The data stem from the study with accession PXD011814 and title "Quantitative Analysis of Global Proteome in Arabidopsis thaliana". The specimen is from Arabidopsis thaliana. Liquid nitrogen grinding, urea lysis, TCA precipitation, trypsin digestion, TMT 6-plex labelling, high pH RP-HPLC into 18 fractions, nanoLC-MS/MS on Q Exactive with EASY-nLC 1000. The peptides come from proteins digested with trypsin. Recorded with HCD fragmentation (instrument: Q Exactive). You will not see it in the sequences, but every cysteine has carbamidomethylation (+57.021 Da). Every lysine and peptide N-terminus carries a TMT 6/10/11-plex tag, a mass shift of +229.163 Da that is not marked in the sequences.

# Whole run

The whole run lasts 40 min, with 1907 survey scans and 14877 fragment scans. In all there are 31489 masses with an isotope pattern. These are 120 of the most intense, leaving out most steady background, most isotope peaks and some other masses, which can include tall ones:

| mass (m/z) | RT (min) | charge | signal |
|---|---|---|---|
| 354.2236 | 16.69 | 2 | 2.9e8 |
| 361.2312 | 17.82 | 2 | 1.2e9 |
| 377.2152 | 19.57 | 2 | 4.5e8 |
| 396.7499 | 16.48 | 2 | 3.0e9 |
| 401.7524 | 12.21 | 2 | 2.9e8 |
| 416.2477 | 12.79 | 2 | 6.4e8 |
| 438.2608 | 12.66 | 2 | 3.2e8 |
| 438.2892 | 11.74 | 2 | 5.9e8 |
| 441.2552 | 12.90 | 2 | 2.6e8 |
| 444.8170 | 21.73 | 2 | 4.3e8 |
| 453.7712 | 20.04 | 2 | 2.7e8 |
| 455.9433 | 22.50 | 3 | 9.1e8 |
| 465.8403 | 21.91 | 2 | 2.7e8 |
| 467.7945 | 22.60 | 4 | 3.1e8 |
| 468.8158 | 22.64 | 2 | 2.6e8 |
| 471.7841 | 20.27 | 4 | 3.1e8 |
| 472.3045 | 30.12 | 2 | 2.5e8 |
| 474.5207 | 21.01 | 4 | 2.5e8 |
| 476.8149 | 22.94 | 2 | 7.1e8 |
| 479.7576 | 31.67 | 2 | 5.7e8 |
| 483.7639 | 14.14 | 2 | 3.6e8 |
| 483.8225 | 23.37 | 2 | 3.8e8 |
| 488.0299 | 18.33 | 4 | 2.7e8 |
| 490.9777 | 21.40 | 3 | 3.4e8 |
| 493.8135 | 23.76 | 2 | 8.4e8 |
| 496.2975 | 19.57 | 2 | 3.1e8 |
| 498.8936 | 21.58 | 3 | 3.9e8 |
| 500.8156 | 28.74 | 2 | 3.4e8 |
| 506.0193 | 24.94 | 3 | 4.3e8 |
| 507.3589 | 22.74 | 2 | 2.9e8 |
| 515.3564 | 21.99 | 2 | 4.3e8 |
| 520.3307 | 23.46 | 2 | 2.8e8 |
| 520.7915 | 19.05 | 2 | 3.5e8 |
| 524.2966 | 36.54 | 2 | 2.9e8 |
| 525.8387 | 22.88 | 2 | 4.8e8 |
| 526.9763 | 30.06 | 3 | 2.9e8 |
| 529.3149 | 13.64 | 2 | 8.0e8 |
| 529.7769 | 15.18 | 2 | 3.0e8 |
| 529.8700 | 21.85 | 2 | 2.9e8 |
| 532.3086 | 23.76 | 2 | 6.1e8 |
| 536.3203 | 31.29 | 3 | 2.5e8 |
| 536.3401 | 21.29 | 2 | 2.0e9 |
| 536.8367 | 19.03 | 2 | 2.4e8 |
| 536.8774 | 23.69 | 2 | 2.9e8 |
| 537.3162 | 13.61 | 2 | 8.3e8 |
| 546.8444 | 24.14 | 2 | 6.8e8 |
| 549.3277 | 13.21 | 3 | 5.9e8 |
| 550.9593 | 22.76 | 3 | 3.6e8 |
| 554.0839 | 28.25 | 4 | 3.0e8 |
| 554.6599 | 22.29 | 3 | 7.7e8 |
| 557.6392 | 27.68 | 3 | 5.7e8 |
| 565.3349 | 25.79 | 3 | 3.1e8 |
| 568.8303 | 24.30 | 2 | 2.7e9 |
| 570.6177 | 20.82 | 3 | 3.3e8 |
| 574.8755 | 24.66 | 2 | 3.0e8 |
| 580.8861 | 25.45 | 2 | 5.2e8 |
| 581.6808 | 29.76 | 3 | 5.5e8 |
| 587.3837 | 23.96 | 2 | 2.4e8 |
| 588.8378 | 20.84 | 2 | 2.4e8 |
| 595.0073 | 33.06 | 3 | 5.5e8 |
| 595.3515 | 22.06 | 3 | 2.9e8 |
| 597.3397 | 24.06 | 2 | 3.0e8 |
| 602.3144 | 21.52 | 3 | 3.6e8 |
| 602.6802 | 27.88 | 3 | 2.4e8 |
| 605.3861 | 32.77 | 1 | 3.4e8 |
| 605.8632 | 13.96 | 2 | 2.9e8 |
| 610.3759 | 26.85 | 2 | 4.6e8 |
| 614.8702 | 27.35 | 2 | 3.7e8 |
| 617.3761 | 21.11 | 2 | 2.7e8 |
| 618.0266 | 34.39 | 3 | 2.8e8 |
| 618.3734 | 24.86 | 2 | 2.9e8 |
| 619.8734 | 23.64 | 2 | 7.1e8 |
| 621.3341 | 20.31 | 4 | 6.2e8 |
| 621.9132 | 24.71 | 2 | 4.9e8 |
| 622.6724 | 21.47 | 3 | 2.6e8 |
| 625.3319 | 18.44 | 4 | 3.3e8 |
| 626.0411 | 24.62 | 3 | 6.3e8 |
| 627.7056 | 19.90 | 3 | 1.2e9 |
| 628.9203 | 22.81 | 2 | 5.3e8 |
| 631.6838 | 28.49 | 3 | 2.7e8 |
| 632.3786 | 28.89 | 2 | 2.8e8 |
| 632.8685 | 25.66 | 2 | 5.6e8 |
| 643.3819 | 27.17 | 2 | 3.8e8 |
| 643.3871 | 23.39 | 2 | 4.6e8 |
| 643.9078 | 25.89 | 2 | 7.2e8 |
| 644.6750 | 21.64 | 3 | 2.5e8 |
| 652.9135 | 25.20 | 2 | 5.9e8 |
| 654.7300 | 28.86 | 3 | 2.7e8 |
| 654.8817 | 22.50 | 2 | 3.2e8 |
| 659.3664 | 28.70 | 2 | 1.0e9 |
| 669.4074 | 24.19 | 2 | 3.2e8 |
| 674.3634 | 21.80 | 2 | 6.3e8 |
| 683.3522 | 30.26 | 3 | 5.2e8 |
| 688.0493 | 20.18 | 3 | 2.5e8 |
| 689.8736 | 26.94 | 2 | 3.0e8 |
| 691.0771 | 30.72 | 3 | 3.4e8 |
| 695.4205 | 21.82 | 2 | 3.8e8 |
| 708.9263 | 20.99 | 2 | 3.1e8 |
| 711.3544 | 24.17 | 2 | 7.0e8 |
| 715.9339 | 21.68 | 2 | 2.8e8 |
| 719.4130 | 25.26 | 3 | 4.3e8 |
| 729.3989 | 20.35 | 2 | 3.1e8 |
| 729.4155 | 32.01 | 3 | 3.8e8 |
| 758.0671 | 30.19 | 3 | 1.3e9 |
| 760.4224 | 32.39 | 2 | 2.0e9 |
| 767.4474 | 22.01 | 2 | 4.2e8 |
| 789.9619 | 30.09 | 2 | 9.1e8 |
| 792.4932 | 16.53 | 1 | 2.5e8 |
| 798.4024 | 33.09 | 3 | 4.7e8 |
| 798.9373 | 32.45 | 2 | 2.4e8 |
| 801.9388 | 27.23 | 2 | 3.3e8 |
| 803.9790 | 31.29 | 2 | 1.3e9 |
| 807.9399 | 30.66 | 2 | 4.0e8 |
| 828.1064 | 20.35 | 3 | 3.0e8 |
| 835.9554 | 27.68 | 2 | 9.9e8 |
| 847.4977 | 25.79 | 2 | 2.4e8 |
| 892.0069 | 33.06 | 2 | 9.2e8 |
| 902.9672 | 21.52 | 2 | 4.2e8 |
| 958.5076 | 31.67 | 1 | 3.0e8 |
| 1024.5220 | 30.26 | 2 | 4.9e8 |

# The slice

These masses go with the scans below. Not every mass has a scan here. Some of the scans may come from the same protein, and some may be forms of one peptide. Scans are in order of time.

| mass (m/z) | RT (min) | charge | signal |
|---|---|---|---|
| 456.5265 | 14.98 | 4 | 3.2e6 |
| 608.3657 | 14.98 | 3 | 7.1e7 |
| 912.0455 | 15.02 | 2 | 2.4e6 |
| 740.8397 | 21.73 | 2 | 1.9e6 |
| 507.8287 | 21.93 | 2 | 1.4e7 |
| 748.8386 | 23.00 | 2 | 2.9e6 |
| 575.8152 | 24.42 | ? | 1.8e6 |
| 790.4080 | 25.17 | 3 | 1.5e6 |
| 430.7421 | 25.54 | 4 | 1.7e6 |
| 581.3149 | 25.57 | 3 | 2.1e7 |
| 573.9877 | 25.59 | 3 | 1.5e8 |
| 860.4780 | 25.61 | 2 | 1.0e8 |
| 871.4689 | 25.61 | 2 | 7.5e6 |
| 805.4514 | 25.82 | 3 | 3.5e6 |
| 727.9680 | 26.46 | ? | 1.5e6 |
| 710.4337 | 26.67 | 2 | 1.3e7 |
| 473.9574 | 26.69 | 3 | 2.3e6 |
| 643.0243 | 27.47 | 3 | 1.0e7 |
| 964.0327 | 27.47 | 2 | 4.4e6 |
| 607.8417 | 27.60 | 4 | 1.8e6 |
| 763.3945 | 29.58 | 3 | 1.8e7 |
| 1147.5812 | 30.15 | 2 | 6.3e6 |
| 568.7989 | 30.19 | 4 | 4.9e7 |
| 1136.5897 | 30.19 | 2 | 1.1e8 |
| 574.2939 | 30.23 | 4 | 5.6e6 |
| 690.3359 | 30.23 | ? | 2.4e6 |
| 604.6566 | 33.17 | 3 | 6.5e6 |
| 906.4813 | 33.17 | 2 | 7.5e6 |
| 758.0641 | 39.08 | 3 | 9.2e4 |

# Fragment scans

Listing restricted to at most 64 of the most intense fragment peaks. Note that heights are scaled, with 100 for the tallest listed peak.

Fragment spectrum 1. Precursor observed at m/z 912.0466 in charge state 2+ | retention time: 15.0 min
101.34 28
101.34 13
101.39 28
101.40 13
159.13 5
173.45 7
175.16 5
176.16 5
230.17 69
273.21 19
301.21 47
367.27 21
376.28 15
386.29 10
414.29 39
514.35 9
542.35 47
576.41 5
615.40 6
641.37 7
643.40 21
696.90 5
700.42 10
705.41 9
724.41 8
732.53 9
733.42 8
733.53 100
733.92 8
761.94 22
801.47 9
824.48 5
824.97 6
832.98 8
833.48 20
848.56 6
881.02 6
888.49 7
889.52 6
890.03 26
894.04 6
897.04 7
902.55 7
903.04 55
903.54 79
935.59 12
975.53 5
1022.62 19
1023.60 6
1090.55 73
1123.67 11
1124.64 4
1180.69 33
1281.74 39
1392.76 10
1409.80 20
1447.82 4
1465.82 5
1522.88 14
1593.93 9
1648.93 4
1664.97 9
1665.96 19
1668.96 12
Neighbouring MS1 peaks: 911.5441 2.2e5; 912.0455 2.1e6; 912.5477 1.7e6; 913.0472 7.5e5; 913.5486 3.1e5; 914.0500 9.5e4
Plausible peptides:
  ALQTGTSSDKK (99%)
Fragment ions: 376.28 y1, 733.53 y2, 848.56 y3, 935.59 y4, 1022.62 y5, 1123.67 y6, 1180.69 y7, 1281.74 y8, 641.37 y8^2, 1409.80 y9, 705.41 y9^2, 1522.88 y10, 761.94 y10^2, 301.21 b1, 414.29 b2, 542.35 b3, 643.40 b4, 700.42 b5, 801.47 b6, 888.49 b7, 975.53 b8, 1090.55 b9, 1447.82 b10, 724.41 b10^2, 1392.76 y9-17, 696.90 y9-17^2, 273.21 a1, 386.29 a2, 514.35 a3, 615.40 a4, 903.04 p-18^2, 903.54 p-17^2, 230.17 cleaved tag

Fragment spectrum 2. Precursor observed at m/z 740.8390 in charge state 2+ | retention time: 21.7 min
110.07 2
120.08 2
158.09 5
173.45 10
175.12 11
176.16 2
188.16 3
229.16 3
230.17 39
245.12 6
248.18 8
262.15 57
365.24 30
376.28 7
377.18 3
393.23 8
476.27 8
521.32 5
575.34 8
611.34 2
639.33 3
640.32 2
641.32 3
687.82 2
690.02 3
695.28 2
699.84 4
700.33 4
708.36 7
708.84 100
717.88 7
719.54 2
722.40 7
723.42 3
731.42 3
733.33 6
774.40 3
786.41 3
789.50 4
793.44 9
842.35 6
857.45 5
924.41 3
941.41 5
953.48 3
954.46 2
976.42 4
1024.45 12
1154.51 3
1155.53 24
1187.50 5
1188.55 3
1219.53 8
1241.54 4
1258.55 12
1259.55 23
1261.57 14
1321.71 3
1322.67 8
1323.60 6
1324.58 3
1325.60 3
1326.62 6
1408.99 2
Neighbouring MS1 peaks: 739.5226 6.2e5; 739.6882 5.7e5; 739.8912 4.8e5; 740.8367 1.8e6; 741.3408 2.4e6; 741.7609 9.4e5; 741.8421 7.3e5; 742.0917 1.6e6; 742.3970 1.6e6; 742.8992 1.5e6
Plausible peptides:
  YM(ox)VFACSDSR (99%)
Fragment ions: 175.12 y1, 262.15 y2, 377.18 y3, 695.28 y6, 842.35 y7, 941.41 y8, 393.23 b1, 639.33 b3, 786.41 b4, 857.45 b5, 1219.53 b8, 158.09 y1-17, 245.12 y2-17, 1024.45 y9-64, 476.27 b2-64, 575.34 b3-64, 722.40 b4-64, 953.48 b6-64, 1155.53 b8-64, 365.24 a1, 611.34 a3, 708.84 p-64^2, 120.08 imm. F, 230.17 cleaved tag

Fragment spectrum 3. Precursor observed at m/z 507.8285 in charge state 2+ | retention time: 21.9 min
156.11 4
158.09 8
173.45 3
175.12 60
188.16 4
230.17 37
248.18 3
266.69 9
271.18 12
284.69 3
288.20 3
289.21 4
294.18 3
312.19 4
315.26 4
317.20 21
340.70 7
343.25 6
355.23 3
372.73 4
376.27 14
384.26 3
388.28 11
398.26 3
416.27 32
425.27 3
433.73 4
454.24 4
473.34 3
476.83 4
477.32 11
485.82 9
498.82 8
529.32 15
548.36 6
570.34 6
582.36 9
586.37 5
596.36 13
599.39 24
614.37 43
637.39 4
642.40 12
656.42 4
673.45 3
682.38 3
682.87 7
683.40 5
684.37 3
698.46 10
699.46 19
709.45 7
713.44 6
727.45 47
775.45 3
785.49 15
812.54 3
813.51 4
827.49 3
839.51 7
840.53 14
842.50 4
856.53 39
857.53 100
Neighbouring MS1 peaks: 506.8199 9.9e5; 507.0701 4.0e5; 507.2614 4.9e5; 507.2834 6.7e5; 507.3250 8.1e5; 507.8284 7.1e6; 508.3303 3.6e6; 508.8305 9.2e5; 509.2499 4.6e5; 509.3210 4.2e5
Plausible peptides:
  SVPTLIR (75%)
Fragment ions: 175.12 y1, 288.20 y2, 599.39 y5, 698.46 y6, 317.20 b1, 416.27 b2, 614.37 b4, 727.45 b5, 158.09 y1-17, 271.18 y2-17, 384.26 y3-17, 582.36 y5-17, 398.26 b2-18, 596.36 b4-18, 709.45 b5-18, 289.21 a1, 388.28 a2, 586.37 a4, 699.46 a5, 498.82 p-18^2, 294.18 internal PTL-18, 312.19 internal PTL, 425.27 internal PTLI, 230.17 cleaved tag

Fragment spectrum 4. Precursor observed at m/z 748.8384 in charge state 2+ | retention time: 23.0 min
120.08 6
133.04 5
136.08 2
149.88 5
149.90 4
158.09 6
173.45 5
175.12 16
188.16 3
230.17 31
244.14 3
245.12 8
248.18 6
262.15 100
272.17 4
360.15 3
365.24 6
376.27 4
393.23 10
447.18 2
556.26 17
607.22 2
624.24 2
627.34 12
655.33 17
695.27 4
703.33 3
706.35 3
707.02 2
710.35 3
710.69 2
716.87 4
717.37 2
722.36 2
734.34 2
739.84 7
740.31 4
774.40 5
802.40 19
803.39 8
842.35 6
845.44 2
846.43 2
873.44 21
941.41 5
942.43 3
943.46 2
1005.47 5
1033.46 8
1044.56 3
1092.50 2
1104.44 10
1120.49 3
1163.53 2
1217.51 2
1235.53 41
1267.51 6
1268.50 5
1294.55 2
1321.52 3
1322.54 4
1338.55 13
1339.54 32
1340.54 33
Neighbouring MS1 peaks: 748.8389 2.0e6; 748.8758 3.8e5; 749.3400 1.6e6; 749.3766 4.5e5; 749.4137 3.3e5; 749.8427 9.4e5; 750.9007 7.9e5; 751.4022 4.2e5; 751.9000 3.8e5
Against scan 2, this peptide measures about 16.00 Da heavier. The peaks in common include scan 2's b1, y1, y2, y6, y7 and y8. Shifted by that mass: that scan's b3 to 655.33, b4 to 802.40, b5 to 873.44, b8 to 1235.53.
Plausible peptides:
  YM(diox)VFACSDSR (90%)
Fragment ions: 175.12 y1, 262.15 y2, 624.24 y5, 695.27 y6, 842.35 y7, 941.41 y8, 1104.44 y9, 393.23 b1, 556.26 b2, 655.33 b3, 802.40 b4, 873.44 b5, 1033.46 b6, 1120.49 b7, 1235.53 b8, 158.09 y1-17, 244.14 y2-18, 245.12 y2-17, 360.15 y3-17, 447.18 y4-17, 607.22 y5-17, 1217.51 b8-18, 365.24 a1, 627.34 a3, 774.40 a4, 845.44 a5, 1005.47 a6, 739.84 p-18^2, 120.08 imm. F, 133.04 imm. C(cam), 136.08 imm. Y, 230.17 cleaved tag

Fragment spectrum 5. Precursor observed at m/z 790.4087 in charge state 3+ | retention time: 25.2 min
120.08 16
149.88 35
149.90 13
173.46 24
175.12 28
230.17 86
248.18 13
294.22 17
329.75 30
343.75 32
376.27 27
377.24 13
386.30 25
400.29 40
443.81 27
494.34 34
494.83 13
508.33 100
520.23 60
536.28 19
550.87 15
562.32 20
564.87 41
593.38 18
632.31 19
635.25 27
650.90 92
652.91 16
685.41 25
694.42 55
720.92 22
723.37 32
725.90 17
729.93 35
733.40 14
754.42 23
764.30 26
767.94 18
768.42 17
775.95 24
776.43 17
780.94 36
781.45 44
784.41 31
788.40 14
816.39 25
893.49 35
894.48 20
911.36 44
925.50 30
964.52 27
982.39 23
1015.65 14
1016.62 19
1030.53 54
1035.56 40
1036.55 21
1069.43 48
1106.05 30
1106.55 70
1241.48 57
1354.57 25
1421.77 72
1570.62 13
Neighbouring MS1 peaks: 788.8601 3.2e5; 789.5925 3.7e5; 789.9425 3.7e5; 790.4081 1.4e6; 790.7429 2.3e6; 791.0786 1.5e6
Plausible peptides:
  KVISELGDSAFEDQCGR (99%)
Fragment ions: 175.12 y1, 520.23 y4, 635.25 y5, 764.30 y6, 911.36 y7, 982.39 y8, 1069.43 y9, 1241.48 y11, 1354.57 y12, 1570.62 y14, 294.22 b1^2, 343.75 b2^2, 400.29 b3^2, 443.81 b4^2, 1015.65 b5, 508.33 b5^2, 564.87 b6^2, 593.38 b7^2, 650.90 b8^2, 694.42 b9^2, 729.93 b10^2, 925.50 b13^2, 685.41 b9-18^2, 720.92 b10-18^2, 784.41 p-18^3, 120.08 imm. F, 230.17 cleaved tag

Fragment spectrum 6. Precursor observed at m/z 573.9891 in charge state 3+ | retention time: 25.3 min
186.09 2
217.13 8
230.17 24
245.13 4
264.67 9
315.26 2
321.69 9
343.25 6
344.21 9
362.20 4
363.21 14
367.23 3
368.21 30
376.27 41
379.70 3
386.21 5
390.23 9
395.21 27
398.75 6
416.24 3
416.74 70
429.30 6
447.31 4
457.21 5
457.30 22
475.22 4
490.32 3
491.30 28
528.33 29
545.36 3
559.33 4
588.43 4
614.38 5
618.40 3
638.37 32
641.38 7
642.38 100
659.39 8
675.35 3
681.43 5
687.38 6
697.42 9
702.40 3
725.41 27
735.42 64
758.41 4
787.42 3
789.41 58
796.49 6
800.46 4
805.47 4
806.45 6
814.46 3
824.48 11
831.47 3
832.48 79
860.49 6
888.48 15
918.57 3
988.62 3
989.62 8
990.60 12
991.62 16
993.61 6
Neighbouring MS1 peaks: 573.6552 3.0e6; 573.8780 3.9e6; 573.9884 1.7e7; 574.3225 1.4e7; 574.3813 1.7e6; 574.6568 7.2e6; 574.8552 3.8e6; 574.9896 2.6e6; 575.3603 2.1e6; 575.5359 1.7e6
Plausible peptides:
  NIANM(ox)VPPFDK (99%)
Fragment ions: 376.27 y1, 491.30 y2, 638.37 y3, 735.42 y4, 368.21 y4^2, 832.48 y5, 416.74 y5^2, 344.21 b1, 457.30 b2, 528.33 b3, 642.38 b4, 789.41 b5, 888.48 b6, 814.46 y5-18, 725.41 b5-64, 824.48 b6-64, 429.30 a2, 614.38 a4, 860.49 a6, 186.09 internal AN, 217.13 internal PF-28, 245.13 internal PF, 457.21 internal PPFD, 230.17 cleaved tag

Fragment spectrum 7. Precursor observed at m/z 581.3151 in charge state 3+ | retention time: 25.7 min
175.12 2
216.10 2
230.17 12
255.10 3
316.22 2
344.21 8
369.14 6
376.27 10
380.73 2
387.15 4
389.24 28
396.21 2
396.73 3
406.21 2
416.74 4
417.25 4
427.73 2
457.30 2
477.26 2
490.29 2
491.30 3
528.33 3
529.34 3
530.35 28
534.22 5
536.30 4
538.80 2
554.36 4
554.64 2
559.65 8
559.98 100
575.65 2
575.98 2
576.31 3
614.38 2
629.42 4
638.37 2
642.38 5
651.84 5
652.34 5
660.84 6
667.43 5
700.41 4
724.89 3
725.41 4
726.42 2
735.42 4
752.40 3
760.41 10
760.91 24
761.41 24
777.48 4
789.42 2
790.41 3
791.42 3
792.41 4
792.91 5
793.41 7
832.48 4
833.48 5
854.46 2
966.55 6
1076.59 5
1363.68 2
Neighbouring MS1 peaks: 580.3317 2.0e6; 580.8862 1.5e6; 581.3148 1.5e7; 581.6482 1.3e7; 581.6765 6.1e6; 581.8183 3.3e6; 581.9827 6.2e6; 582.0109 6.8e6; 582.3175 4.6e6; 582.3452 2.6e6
Plausible peptides: none found

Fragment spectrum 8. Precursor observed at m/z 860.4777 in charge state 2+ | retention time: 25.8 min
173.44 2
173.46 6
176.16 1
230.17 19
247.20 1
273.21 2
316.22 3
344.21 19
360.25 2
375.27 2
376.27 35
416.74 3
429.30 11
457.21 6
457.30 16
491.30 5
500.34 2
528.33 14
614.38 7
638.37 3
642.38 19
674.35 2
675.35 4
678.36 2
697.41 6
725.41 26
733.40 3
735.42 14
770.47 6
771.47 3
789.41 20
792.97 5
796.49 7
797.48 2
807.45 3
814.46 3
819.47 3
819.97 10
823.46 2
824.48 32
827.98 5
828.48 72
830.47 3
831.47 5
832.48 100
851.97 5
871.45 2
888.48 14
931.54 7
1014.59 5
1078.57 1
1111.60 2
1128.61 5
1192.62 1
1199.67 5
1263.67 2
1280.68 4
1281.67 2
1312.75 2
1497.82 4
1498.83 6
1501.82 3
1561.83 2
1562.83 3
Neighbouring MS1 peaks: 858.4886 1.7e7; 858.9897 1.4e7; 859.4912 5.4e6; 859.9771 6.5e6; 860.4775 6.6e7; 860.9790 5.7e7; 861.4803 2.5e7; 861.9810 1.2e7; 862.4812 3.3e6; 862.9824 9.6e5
Same neutral mass as scan 6, at another charge and at about the same time. Shared peaks include that scan's b5, b6, y1, y2, y3, y4, y5 and y5^2.
Plausible peptides:
  NIANM(ox)VPPFDK (99%)
Fragment ions: 376.27 y1, 491.30 y2, 638.37 y3, 735.42 y4, 832.48 y5, 416.74 y5^2, 931.54 y6, 1078.57 y7, 1192.62 y8, 1263.67 y9, 344.21 b1, 457.30 b2, 528.33 b3, 642.38 b4, 789.41 b5, 888.48 b6, 814.46 y5-18, 1128.61 y8-64, 1199.67 y9-64, 1312.75 y10-64, 725.41 b5-64, 824.48 b6-64, 871.45 b6-17, 1280.68 b10-64, 316.22 a1, 429.30 a2, 500.34 a3, 614.38 a4, 828.48 p-64^2, 851.97 p-17^2, 457.21 internal PPFD, 230.17 cleaved tag

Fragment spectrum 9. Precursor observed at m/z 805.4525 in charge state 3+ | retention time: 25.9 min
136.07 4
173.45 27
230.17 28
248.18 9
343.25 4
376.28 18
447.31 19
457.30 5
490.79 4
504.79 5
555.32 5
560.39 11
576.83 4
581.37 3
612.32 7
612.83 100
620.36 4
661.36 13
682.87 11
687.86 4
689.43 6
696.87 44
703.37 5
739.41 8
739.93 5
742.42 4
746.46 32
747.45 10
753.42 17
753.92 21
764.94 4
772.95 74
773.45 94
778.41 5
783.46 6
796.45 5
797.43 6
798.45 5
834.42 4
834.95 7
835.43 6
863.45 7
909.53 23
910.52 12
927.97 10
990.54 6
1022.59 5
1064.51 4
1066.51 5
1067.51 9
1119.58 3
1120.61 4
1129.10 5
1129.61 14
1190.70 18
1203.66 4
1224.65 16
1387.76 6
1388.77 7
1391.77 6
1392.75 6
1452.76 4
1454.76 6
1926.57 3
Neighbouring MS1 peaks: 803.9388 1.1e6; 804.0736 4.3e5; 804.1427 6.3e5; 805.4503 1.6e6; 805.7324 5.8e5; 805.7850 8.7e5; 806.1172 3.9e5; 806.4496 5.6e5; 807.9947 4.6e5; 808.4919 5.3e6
Plausible peptides:
  EKYETN(deam)PALYGELAK (98%)
Fragment ions: 376.28 y1, 447.31 y2, 560.39 y3, 689.43 y4, 746.46 y5, 909.53 y6, 1022.59 y7, 1190.70 y9, 504.79 b4^2, 555.32 b5^2, 1224.65 b6, 612.83 b6^2, 661.36 b7^2, 1392.75 b8, 696.87 b8^2, 753.42 b9^2, 834.95 b10^2, 863.45 b11^2, 927.97 b12^2, 1388.77 y11-18, 687.86 b8-18^2, 136.07 imm. Y, 230.17 cleaved tag, 753.92 b9^2+i

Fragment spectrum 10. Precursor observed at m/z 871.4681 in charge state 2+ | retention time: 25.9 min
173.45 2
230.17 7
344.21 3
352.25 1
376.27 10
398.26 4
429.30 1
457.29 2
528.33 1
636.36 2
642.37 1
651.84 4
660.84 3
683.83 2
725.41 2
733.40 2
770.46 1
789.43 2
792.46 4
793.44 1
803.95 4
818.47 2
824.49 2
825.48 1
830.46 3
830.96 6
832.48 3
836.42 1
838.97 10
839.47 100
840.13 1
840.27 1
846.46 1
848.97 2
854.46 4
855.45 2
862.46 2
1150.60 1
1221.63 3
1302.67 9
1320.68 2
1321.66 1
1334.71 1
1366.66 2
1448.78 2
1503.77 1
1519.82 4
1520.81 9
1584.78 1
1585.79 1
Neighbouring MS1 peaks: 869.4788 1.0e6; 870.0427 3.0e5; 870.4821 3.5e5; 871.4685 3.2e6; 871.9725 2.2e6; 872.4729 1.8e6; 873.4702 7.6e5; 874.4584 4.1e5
Plausible peptides:
  NIANM(ox)VPPFDK, carrying a sodium ion in place of a proton (+21.982 Da) at an undetermined site (40%)
Fragment ions: 376.27 y1, 854.46 y5, 344.21 b1, 457.29 b2, 528.33 b3, 642.37 b4, 1366.66 b10, 1150.60 y8-64, 725.41 b5-64, 1302.67 b10-64, 429.30 a2, 839.47 p-64^2, 862.46 p-18^2, 230.17 cleaved tag

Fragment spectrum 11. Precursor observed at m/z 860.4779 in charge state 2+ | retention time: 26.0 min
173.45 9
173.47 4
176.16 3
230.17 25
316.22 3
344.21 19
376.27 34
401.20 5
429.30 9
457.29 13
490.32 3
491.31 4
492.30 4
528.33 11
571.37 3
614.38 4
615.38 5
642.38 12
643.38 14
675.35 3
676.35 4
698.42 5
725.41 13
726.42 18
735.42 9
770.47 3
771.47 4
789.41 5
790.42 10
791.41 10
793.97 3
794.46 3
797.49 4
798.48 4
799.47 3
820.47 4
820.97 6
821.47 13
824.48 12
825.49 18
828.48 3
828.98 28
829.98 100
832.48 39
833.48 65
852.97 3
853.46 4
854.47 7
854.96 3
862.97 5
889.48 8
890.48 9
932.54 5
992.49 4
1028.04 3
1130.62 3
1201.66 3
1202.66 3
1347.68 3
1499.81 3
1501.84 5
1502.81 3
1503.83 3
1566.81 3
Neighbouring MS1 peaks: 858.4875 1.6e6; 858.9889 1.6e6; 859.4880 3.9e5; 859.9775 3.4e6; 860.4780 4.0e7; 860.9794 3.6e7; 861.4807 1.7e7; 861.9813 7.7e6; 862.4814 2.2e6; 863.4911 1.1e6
Same precursor as scan 8 and at about the same time. The peaks in common include that scan's b2, b3, b4, b5, y1, y2, y4 and y5.
Plausible peptides:
  NIANM(ox)VPPFDK (99%)
Fragment ions: 376.27 y1, 491.31 y2, 735.42 y4, 832.48 y5, 344.21 b1, 457.29 b2, 528.33 b3, 642.38 b4, 789.41 b5, 725.41 b5-64, 824.48 b6-64, 316.22 a1, 429.30 a2, 614.38 a4, 828.48 p-64^2, 230.17 cleaved tag

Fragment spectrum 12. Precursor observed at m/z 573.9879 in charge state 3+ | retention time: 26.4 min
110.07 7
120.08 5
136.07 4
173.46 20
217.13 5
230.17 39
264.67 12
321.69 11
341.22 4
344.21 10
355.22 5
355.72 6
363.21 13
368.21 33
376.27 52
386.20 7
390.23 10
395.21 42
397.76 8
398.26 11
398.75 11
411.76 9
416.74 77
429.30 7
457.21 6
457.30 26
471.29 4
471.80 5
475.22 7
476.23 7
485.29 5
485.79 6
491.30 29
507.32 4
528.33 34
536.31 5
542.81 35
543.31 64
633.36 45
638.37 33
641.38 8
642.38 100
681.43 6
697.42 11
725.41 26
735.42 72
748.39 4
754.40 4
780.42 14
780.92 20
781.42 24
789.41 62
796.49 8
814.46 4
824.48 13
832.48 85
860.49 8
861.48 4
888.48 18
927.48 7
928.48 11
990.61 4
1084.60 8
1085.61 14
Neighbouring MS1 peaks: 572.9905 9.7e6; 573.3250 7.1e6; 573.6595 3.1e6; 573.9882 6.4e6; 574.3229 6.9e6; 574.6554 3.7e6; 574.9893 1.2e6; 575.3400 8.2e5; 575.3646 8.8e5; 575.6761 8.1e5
Same neutral mass as scan 11, in a different charge state and at about the same time. Recurring here: that scan's b2, b3, b4, b5, y1, y2, y4 and y5.
Plausible peptides:
  NIANM(ox)VPPFDK (99%)
Fragment ions: 376.27 y1, 491.30 y2, 638.37 y3, 735.42 y4, 368.21 y4^2, 832.48 y5, 416.74 y5^2, 344.21 b1, 457.30 b2, 528.33 b3, 642.38 b4, 789.41 b5, 888.48 b6, 814.46 y5-18, 725.41 b5-64, 824.48 b6-64, 429.30 a2, 860.49 a6, 457.21 internal PPFD, 120.08 imm. F, 230.17 cleaved tag

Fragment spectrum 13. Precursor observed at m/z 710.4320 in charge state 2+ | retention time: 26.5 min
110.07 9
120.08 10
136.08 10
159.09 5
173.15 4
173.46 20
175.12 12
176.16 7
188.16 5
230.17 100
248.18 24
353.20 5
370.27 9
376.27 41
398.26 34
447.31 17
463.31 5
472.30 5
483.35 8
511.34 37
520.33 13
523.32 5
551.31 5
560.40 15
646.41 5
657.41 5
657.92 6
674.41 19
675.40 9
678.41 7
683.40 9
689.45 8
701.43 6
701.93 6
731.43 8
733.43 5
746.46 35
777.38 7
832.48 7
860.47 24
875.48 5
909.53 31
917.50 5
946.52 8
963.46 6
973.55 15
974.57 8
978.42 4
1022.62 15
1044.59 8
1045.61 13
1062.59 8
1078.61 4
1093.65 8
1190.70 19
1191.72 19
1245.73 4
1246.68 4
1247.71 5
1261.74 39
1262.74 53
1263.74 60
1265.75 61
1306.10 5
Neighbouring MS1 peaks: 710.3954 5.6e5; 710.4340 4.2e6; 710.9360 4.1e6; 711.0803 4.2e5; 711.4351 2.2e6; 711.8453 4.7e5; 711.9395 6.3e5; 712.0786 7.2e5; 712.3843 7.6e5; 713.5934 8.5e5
Against scan 9, this peptide measures about 994.49 Da lighter. Shared peaks include scan 9's y1, y2, y3, y4, y5 and y6. Shifted by that mass: that scan's b8 to 398.26 (b2 here).
Plausible peptides:
  PALYGELAK (99%)
Fragment ions: 376.27 y1, 447.31 y2, 560.40 y3, 689.45 y4, 746.46 y5, 909.53 y6, 1022.62 y7, 1093.65 y8, 398.26 b2, 511.34 b3, 674.41 b4, 731.43 b5, 860.47 b6, 973.55 b7, 1044.59 b8, 370.27 a2, 483.35 a3, 832.48 a6, 701.43 p-18^2, 701.93 p-17^2, 136.08 imm. Y, 230.17 cleaved tag

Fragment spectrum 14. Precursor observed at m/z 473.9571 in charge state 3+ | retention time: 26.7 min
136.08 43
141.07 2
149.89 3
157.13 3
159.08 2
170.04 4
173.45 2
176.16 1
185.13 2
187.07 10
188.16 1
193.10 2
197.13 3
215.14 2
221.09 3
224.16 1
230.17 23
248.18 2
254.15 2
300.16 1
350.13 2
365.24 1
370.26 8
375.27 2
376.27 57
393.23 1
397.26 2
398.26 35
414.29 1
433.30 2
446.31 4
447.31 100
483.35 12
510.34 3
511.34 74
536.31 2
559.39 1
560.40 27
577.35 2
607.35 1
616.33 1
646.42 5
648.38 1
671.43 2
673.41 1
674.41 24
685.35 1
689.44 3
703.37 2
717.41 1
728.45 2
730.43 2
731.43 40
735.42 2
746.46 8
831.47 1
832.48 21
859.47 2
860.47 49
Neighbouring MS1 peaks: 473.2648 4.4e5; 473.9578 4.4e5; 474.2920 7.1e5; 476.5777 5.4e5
Same neutral mass as scan 13, in a different charge state and at about the same time. Recurring here: that scan's b4, b5, b6, y1, y2, y3, y4 and y5.
Plausible peptides:
  PALYGELAK (99%)
Fragment ions: 376.27 y1, 447.31 y2, 224.16 y2^2, 560.40 y3, 689.44 y4, 746.46 y5, 398.26 b2, 511.34 b3, 674.41 b4, 731.43 b5, 860.47 b6, 671.43 y4-18, 728.45 y5-18, 370.26 a2, 483.35 a3, 646.42 a4, 832.48 a6, 157.13 internal AL-28, 159.08 internal GE-28, 185.13 internal AL, 187.07 internal GE, 193.10 internal YG-28, 221.09 internal YG, 300.16 internal GEL, 350.13 internal YGE, 136.08 imm. Y, 230.17 cleaved tag

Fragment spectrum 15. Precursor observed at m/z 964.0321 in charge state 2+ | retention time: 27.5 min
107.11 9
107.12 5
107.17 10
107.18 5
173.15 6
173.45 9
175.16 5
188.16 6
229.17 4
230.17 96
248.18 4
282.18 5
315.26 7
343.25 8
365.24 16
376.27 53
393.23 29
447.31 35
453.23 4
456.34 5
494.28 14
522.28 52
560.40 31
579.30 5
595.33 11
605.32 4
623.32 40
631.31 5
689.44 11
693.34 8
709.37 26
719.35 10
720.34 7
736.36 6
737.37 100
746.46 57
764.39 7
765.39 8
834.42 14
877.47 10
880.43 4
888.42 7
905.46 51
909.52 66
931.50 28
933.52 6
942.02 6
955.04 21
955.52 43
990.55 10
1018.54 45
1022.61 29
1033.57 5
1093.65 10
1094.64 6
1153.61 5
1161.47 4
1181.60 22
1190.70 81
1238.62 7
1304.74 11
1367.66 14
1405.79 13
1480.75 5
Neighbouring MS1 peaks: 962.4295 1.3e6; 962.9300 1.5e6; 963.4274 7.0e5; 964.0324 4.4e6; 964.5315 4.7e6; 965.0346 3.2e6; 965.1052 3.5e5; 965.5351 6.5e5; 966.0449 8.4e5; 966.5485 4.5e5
Compared with scan 14, the neutral mass is about 507.20 Da heavier. Shared peaks include scan 14's y1, y2, y3, y4 and y5. Shifted by that mass: that scan's b2 to 905.46 (b6 here), b3 to 1018.54 (b7 here), b4 to 1181.60 (b8 here), b5 to 1238.62 (b9 here), b6 to 1367.66 (b10 here).
Plausible peptides:
  YETNPALYGELAK (99%)
Fragment ions: 376.27 y1, 447.31 y2, 560.40 y3, 689.44 y4, 746.46 y5, 909.52 y6, 1022.61 y7, 1093.65 y8, 1190.70 y9, 1304.74 y10, 1405.79 y11, 393.23 b1, 522.28 b2, 623.32 b3, 737.37 b4, 834.42 b5, 905.46 b6, 1018.54 b7, 1181.60 b8, 1238.62 b9, 1367.66 b10, 1480.75 b11, 605.32 b3-18, 719.35 b4-18, 720.34 b4-17, 888.42 b6-17, 365.24 a1, 494.28 a2, 595.33 a3, 709.37 a4, 877.47 a6, 990.55 a7, 1153.61 a8, 955.52 p-17^2, 282.18 internal PAL, 631.31 internal PALYGE, 230.17 cleaved tag

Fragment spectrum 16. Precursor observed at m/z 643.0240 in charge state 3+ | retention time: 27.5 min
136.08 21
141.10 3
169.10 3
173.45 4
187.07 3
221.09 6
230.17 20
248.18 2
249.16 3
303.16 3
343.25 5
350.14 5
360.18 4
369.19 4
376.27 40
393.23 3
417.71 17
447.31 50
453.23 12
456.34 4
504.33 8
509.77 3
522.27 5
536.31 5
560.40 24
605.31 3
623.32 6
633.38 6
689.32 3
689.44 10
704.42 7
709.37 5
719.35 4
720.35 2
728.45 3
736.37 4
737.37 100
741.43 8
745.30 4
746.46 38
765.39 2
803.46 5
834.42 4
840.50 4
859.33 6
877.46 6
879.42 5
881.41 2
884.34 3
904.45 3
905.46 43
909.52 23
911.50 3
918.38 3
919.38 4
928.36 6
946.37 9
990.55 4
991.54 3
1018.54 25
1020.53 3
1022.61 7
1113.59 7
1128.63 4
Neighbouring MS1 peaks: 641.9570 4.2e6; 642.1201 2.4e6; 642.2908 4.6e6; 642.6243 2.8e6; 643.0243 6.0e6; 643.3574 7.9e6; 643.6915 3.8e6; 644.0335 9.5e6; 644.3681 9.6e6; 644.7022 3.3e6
The same neutral mass as scan 15, at another charge and at about the same time. Shared peaks include scan 15's b7, y1, y2, y3, y4, y5, y6 and y7.
Plausible peptides:
  YETNPALYGELAK (99%)
Fragment ions: 376.27 y1, 447.31 y2, 560.40 y3, 689.44 y4, 746.46 y5, 909.52 y6, 1022.61 y7, 393.23 b1, 522.27 b2, 623.32 b3, 737.37 b4, 834.42 b5, 905.46 b6, 1018.54 b7, 728.45 y5-18, 605.31 b3-18, 719.35 b4-18, 709.37 a4, 877.46 a6, 141.10 internal PA-28, 169.10 internal PA, 187.07 internal GE, 221.09 internal YG, 350.14 internal YGE, 136.08 imm. Y, 230.17 cleaved tag

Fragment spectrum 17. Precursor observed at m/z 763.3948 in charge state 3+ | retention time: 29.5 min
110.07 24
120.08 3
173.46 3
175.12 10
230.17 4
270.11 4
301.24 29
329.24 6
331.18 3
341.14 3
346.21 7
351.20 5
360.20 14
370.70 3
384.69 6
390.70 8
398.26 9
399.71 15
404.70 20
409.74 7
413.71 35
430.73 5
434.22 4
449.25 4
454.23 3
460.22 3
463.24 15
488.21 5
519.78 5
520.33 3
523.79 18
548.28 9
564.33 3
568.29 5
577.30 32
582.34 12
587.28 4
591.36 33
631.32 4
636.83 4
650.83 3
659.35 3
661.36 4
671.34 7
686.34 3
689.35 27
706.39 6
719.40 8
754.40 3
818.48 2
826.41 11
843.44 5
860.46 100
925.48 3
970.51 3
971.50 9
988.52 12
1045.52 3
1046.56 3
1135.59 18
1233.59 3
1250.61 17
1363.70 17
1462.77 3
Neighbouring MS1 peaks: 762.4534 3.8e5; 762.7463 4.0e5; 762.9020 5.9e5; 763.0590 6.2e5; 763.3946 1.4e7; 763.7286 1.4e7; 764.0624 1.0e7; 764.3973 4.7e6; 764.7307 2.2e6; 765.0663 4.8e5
Plausible peptides:
  VCP(ox)SHVLDFQPGDAFVVR (75%)
Fragment ions: 175.12 y1, 591.36 y5, 706.39 y6, 860.46 y8, 430.73 y8^2, 988.52 y9, 1135.59 y10, 568.29 y10^2, 1250.61 y11, 1363.70 y12, 1462.77 y13, 329.24 b1, 689.35 b4, 826.41 b5, 413.71 b5^2, 925.48 b6, 463.24 b6^2, 519.78 b7^2, 577.30 b8^2, 650.83 b9^2, 843.44 y8-17, 970.51 y9-18, 971.50 y9-17, 1233.59 y11-17, 671.34 b4-18, 404.70 b5-18^2, 454.23 b6-18^2, 301.24 a1, 661.36 a4, 270.11 internal PGD, 341.14 internal PGDA, 488.21 internal DFQP, 587.28 internal PGDAFV, 110.07 imm. H, 120.08 imm. F, 230.17 cleaved tag

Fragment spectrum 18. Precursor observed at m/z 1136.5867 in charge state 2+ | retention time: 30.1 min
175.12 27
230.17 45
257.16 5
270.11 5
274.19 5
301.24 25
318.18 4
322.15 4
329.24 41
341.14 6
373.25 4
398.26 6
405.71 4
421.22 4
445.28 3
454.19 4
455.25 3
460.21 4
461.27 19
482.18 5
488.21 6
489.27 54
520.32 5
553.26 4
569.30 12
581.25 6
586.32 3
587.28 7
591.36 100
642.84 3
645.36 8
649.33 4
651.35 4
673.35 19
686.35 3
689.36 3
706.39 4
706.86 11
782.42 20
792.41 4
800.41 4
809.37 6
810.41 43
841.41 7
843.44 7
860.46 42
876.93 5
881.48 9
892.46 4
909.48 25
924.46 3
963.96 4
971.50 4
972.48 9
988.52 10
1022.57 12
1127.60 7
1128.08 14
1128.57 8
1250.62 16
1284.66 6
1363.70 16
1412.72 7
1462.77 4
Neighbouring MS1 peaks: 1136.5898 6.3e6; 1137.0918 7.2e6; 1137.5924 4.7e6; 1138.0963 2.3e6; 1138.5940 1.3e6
Plausible peptides:
  VCPSHVLDFQPGDAFVVR (99%)
Fragment ions: 175.12 y1, 274.19 y2, 373.25 y3, 520.32 y4, 591.36 y5, 706.39 y6, 860.46 y8, 988.52 y9, 1250.62 y11, 1363.70 y12, 1462.77 y13, 800.41 y14^2, 892.46 y16^2, 972.48 y17^2, 329.24 b1, 489.27 b2, 586.32 b3, 673.35 b4, 810.41 b5, 909.48 b6, 1022.57 b7, 1284.66 b9, 642.84 b9^2, 1412.72 b10, 706.86 b10^2, 841.41 b13^2, 876.93 b14^2, 257.16 y2-17, 689.36 y6-17, 843.44 y8-17, 971.50 y9-17, 963.96 y17-17^2, 792.41 b5-18, 301.24 a1, 461.27 a2, 645.36 a4, 782.42 a5, 881.48 a6, 1127.60 p-18^2, 1128.08 p-17^2, 270.11 internal PGD, 318.18 internal AFV, 322.15 internal PSH, 341.14 internal PGDA, 421.22 internal PSHV, 482.18 internal CPSH, 587.28 internal PGDAFV, 649.33 internal PSHVLD, 230.17 cleaved tag

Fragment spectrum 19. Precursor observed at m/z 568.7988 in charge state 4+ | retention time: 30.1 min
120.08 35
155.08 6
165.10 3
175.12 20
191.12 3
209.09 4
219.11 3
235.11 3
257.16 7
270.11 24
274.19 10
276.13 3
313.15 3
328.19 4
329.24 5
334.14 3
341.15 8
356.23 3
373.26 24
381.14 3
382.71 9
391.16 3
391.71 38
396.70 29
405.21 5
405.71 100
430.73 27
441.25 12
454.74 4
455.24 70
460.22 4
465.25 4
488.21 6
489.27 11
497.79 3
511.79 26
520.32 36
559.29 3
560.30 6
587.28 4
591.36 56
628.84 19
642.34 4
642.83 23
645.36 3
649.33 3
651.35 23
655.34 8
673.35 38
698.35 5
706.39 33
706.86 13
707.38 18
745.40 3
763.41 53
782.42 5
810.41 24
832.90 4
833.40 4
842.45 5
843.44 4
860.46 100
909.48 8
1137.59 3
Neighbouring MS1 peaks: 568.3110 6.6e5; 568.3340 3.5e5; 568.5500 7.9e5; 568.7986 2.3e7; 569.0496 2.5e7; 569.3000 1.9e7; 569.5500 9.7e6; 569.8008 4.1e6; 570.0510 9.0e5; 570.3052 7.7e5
The same neutral mass as scan 18, in a different charge state and at about the same time. Shared peaks include that scan's b10^2, y1, y2, y3, y4, y5, y6 and y8.
Plausible peptides:
  VCPSHVLDFQPGDAFVVR (99%)
Fragment ions: 175.12 y1, 274.19 y2, 373.26 y3, 520.32 y4, 591.36 y5, 706.39 y6, 763.41 y7, 860.46 y8, 430.73 y8^2, 329.24 b1, 489.27 b2, 673.35 b4, 810.41 b5, 405.71 b5^2, 909.48 b6, 455.24 b6^2, 511.79 b7^2, 1137.59 b8, 642.83 b9^2, 706.86 b10^2, 257.16 y2-17, 356.23 y3-17, 745.40 y7-18, 842.45 y8-18, 655.34 b4-18, 396.70 b5-18^2, 560.30 b8-18^2, 698.35 b10-17^2, 832.90 b13-17^2, 645.36 a4, 782.42 a5, 155.08 internal PG, 191.12 internal AF-28, 219.11 internal AF, 270.11 internal PGD, 276.13 internal FQ, 328.19 internal VLD, 334.14 internal DAF, 341.15 internal PGDA, 391.16 internal DFQ, 465.25 internal HVLD, 488.21 internal DFQP, 587.28 internal PGDAFV, 649.33 internal PSHVLD, 120.08 imm. F, 833.40 b13-17^2+i

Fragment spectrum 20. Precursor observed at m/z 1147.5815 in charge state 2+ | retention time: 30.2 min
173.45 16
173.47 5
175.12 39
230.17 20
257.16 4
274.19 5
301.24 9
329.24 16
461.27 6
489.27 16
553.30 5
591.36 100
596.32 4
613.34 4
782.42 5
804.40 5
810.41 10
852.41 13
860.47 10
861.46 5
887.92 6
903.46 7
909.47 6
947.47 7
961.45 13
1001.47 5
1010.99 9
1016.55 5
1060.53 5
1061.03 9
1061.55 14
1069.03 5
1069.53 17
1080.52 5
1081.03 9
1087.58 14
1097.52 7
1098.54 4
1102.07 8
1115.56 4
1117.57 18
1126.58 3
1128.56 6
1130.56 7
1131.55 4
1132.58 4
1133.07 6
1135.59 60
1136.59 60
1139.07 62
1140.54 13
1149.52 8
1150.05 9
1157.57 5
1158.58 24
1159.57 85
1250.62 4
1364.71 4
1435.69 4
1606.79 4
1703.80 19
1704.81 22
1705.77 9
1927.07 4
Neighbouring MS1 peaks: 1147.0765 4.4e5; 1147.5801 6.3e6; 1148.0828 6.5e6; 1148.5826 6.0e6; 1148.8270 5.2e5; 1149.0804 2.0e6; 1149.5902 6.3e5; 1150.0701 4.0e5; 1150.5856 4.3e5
Against scan 19, the neutral mass is about 21.98 Da heavier. The peaks in common include that scan's b1, b2, b5, b6, y1, y2, y5 and y8. Shifted by that mass: that scan's b8 to 1159.57.
Plausible peptides:
  VCPSHVLDFQPGDAFVVR with a sodium ion in place of a proton (+21.982 Da) (unlocalised) (90%)
Fragment ions: 175.12 y1, 274.19 y2, 591.36 y5, 860.47 y8, 1135.59 y10, 903.46 y16^2, 329.24 b1, 489.27 b2, 810.41 b5, 909.47 b6, 1159.57 b8, 1703.80 b13, 852.41 b13^2, 887.92 b14^2, 961.45 b15^2, 1010.99 b16^2, 1060.53 b17^2, 257.16 y2-17, 1117.57 y10-18, 301.24 a1, 461.27 a2, 782.42 a5, 1139.07 p-17^2, 230.17 cleaved tag, 1061.03 b17^2+i, 1136.59 y10+i, 1704.81 b13+i

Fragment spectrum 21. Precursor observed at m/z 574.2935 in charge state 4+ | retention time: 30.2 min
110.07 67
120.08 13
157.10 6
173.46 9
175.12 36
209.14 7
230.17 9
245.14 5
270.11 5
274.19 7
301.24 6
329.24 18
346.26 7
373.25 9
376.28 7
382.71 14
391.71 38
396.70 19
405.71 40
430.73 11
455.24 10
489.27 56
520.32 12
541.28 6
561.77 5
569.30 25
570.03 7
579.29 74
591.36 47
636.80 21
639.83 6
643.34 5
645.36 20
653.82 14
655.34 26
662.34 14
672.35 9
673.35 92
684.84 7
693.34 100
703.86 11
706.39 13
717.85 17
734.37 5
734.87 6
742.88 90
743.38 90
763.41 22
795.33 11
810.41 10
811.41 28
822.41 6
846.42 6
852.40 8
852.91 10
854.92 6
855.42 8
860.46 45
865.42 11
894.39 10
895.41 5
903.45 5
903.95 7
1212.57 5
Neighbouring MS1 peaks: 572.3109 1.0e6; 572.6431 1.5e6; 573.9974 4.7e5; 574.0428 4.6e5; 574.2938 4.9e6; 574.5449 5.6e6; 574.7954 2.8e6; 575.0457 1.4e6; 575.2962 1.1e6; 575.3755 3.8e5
The same neutral mass and time as scan 20, whose b2, b5, b13^2, y2, y5, y8 and y16^2 recur. So it is probably the same peptide, though this scan can't settle it alone.
Plausible peptides: unassigned

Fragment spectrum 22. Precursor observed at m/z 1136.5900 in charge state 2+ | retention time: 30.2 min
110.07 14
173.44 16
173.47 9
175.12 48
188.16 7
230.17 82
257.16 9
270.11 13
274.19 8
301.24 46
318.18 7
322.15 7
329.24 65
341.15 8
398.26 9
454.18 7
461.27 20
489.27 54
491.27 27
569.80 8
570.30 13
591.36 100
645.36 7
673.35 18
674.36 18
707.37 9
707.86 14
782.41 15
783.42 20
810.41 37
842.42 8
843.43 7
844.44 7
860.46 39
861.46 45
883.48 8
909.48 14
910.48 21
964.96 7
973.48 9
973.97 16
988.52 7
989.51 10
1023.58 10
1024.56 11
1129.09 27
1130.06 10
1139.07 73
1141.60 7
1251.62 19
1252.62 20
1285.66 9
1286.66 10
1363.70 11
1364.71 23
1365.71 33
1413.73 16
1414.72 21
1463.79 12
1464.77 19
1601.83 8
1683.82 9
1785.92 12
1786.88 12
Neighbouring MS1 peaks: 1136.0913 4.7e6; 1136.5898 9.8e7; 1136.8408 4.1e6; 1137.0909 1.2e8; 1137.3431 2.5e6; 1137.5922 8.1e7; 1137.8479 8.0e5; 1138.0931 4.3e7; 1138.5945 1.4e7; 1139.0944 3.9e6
The same neutral mass as scan 19, at another charge and at about the same time. Shared peaks include that scan's b2, b4, b5, b6, y1, y2, y5 and y8.
Plausible peptides:
  VCPSHVLDFQPGDAFVVR (99%)
Fragment ions: 175.12 y1, 274.19 y2, 591.36 y5, 860.46 y8, 988.52 y9, 1363.70 y12, 329.24 b1, 489.27 b2, 673.35 b4, 810.41 b5, 909.48 b6, 257.16 y2-17, 843.43 y8-17, 301.24 a1, 461.27 a2, 645.36 a4, 782.41 a5, 270.11 internal PGD, 318.18 internal AFV, 322.15 internal PSH, 341.15 internal PGDA, 110.07 imm. H, 230.17 cleaved tag, 844.44 y8-17+i

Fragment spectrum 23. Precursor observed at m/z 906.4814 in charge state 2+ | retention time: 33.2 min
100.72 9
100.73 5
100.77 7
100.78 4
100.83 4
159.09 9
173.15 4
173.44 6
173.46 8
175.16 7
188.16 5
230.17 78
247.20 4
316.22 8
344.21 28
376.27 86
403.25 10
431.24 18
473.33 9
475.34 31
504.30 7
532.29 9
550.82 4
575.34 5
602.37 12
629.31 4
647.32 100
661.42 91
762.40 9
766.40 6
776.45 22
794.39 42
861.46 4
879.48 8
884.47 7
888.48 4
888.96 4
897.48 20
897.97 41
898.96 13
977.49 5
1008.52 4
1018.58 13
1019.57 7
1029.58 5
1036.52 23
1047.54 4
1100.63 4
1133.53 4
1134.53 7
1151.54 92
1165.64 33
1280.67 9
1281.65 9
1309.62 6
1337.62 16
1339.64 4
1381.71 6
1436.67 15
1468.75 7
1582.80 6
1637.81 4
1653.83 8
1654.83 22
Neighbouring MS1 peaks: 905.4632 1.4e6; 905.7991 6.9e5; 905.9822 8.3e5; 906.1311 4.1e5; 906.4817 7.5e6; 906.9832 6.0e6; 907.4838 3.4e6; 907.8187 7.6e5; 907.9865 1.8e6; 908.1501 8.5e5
Plausible peptides:
  NSTDFIEDWVK (99%)
Fragment ions: 376.27 y1, 475.34 y2, 661.42 y3, 776.45 y4, 1018.58 y6, 1165.64 y7, 1280.67 y8, 1381.71 y9, 1468.75 y10, 344.21 b1, 431.24 b2, 532.29 b3, 647.32 b4, 794.39 b5, 1036.52 b7, 1151.54 b8, 1337.62 b9, 1436.67 b10, 629.31 b4-18, 1133.53 b8-18, 1134.53 b8-17, 316.22 a1, 403.25 a2, 504.30 a3, 766.40 a5, 1008.52 a7, 1309.62 a9, 897.48 p-18^2, 897.97 p-17^2, 159.09 imm. W, 230.17 cleaved tag

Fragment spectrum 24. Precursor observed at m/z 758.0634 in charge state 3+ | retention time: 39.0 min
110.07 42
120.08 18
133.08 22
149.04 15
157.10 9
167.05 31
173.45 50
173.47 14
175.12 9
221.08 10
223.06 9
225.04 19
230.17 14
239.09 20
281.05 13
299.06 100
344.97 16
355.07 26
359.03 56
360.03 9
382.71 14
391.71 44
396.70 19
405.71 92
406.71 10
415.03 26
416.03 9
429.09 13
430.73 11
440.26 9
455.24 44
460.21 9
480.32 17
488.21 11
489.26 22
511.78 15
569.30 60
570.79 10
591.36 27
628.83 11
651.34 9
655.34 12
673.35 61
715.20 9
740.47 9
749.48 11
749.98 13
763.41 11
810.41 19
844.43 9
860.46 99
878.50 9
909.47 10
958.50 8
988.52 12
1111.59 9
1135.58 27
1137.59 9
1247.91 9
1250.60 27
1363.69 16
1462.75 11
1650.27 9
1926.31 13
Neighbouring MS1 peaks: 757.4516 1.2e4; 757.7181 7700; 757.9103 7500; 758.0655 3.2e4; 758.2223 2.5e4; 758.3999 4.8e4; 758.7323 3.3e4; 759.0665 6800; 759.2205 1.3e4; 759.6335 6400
The same neutral mass as scan 19, in a different charge state, but 9 min later. Recurring here: scan 19's b6^2, b7^2, b8, y1, y5, y7, y8 and y8^2.
Plausible peptides:
  VCPSHVLDFQPGDAFVVR (99%)
Fragment ions: 175.12 y1, 591.36 y5, 763.41 y7, 860.46 y8, 430.73 y8^2, 988.52 y9, 1135.58 y10, 1250.60 y11, 1363.69 y12, 1462.75 y13, 489.26 b2, 673.35 b4, 810.41 b5, 405.71 b5^2, 909.47 b6, 455.24 b6^2, 511.78 b7^2, 1137.59 b8, 569.30 b8^2, 655.34 b4-18, 396.70 b5-18^2, 110.07 imm. H, 120.08 imm. F, 230.17 cleaved tag

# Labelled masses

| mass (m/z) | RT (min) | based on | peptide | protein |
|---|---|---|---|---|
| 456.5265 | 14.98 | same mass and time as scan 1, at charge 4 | ALQTGTSSDKK | BCA1 |
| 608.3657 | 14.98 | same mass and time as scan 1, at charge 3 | ALQTGTSSDKK | BCA1 |
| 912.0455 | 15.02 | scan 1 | ALQTGTSSDKK | BCA1 |
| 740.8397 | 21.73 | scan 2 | YM(ox)VFACSDSR | BCA1 (or a close relative) |
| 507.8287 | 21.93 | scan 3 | SVPTLIR (uncertain) | BCA1, if the peptide is right |
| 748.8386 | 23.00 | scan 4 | YM(diox)VFACSDSR | BCA1 (or a close relative) |
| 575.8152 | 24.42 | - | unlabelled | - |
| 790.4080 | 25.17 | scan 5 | KVISELGDSAFEDQCGR | BCA1 |
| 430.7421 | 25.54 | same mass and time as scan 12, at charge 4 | NIANM(ox)VPPFDK | BCA1 (or a close relative) |
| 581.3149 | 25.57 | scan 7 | unlabelled | - |
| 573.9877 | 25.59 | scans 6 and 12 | NIANM(ox)VPPFDK | BCA1 (or a close relative) |
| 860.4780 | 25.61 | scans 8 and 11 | NIANM(ox)VPPFDK | BCA1 (or a close relative) |
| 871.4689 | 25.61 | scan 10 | NIANM(ox)VPPFDK and a sodium ion in place of a proton (+21.982 Da), position not fixed by the fragments (only a guess) | BCA1 (or a close relative), if the peptide is right |
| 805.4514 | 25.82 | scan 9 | EKYETN(deam)PALYGELAK | BCA1 (or a close relative) |
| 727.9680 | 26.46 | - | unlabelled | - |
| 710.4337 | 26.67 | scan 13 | PALYGELAK | BCA1 (or a close relative) |
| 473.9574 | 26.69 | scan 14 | PALYGELAK | BCA1 (or a close relative) |
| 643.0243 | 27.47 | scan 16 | YETNPALYGELAK | BCA1 (or a close relative) |
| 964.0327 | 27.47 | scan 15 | YETNPALYGELAK | BCA1 (or a close relative) |
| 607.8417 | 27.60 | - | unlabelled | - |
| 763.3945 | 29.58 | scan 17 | VCP(ox)SHVLDFQPGDAFVVR (uncertain) | BCA1, if the peptide is right |
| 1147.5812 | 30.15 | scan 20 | VCPSHVLDFQPGDAFVVR with a sodium ion in place of a proton (+21.982 Da); the site is not settled | BCA1 |
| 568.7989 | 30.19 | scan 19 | VCPSHVLDFQPGDAFVVR | BCA1 |
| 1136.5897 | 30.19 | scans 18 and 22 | VCPSHVLDFQPGDAFVVR | BCA1 |
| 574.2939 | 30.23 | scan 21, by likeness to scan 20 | VCPSHVLDFQPGDAFVVR with a sodium ion in place of a proton (+21.982 Da) (unlocalised) | BCA1 |
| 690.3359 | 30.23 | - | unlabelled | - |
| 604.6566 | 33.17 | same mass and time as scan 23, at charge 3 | NSTDFIEDWVK | BCA1 (or a close relative) |
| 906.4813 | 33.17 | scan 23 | NSTDFIEDWVK | BCA1 (or a close relative) |
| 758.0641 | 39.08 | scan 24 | VCPSHVLDFQPGDAFVVR | BCA1 |

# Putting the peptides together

- Scans 1, 2, 4, 5, 6, 8, 9, 11, 12, 13, 14, 15, 16, 18, 19, 20, 22, 23 and 24: 9 peptides of Beta carbonic anhydrase 1, chloroplastic (BCA1, P27140). These scans cover residues 114-124, 142-156, 162-200, 245-255 and 263-279 of its 347 residues. 6 of the peptides could also come from a close relative. Scans 3, 10 and 17 may belong here too.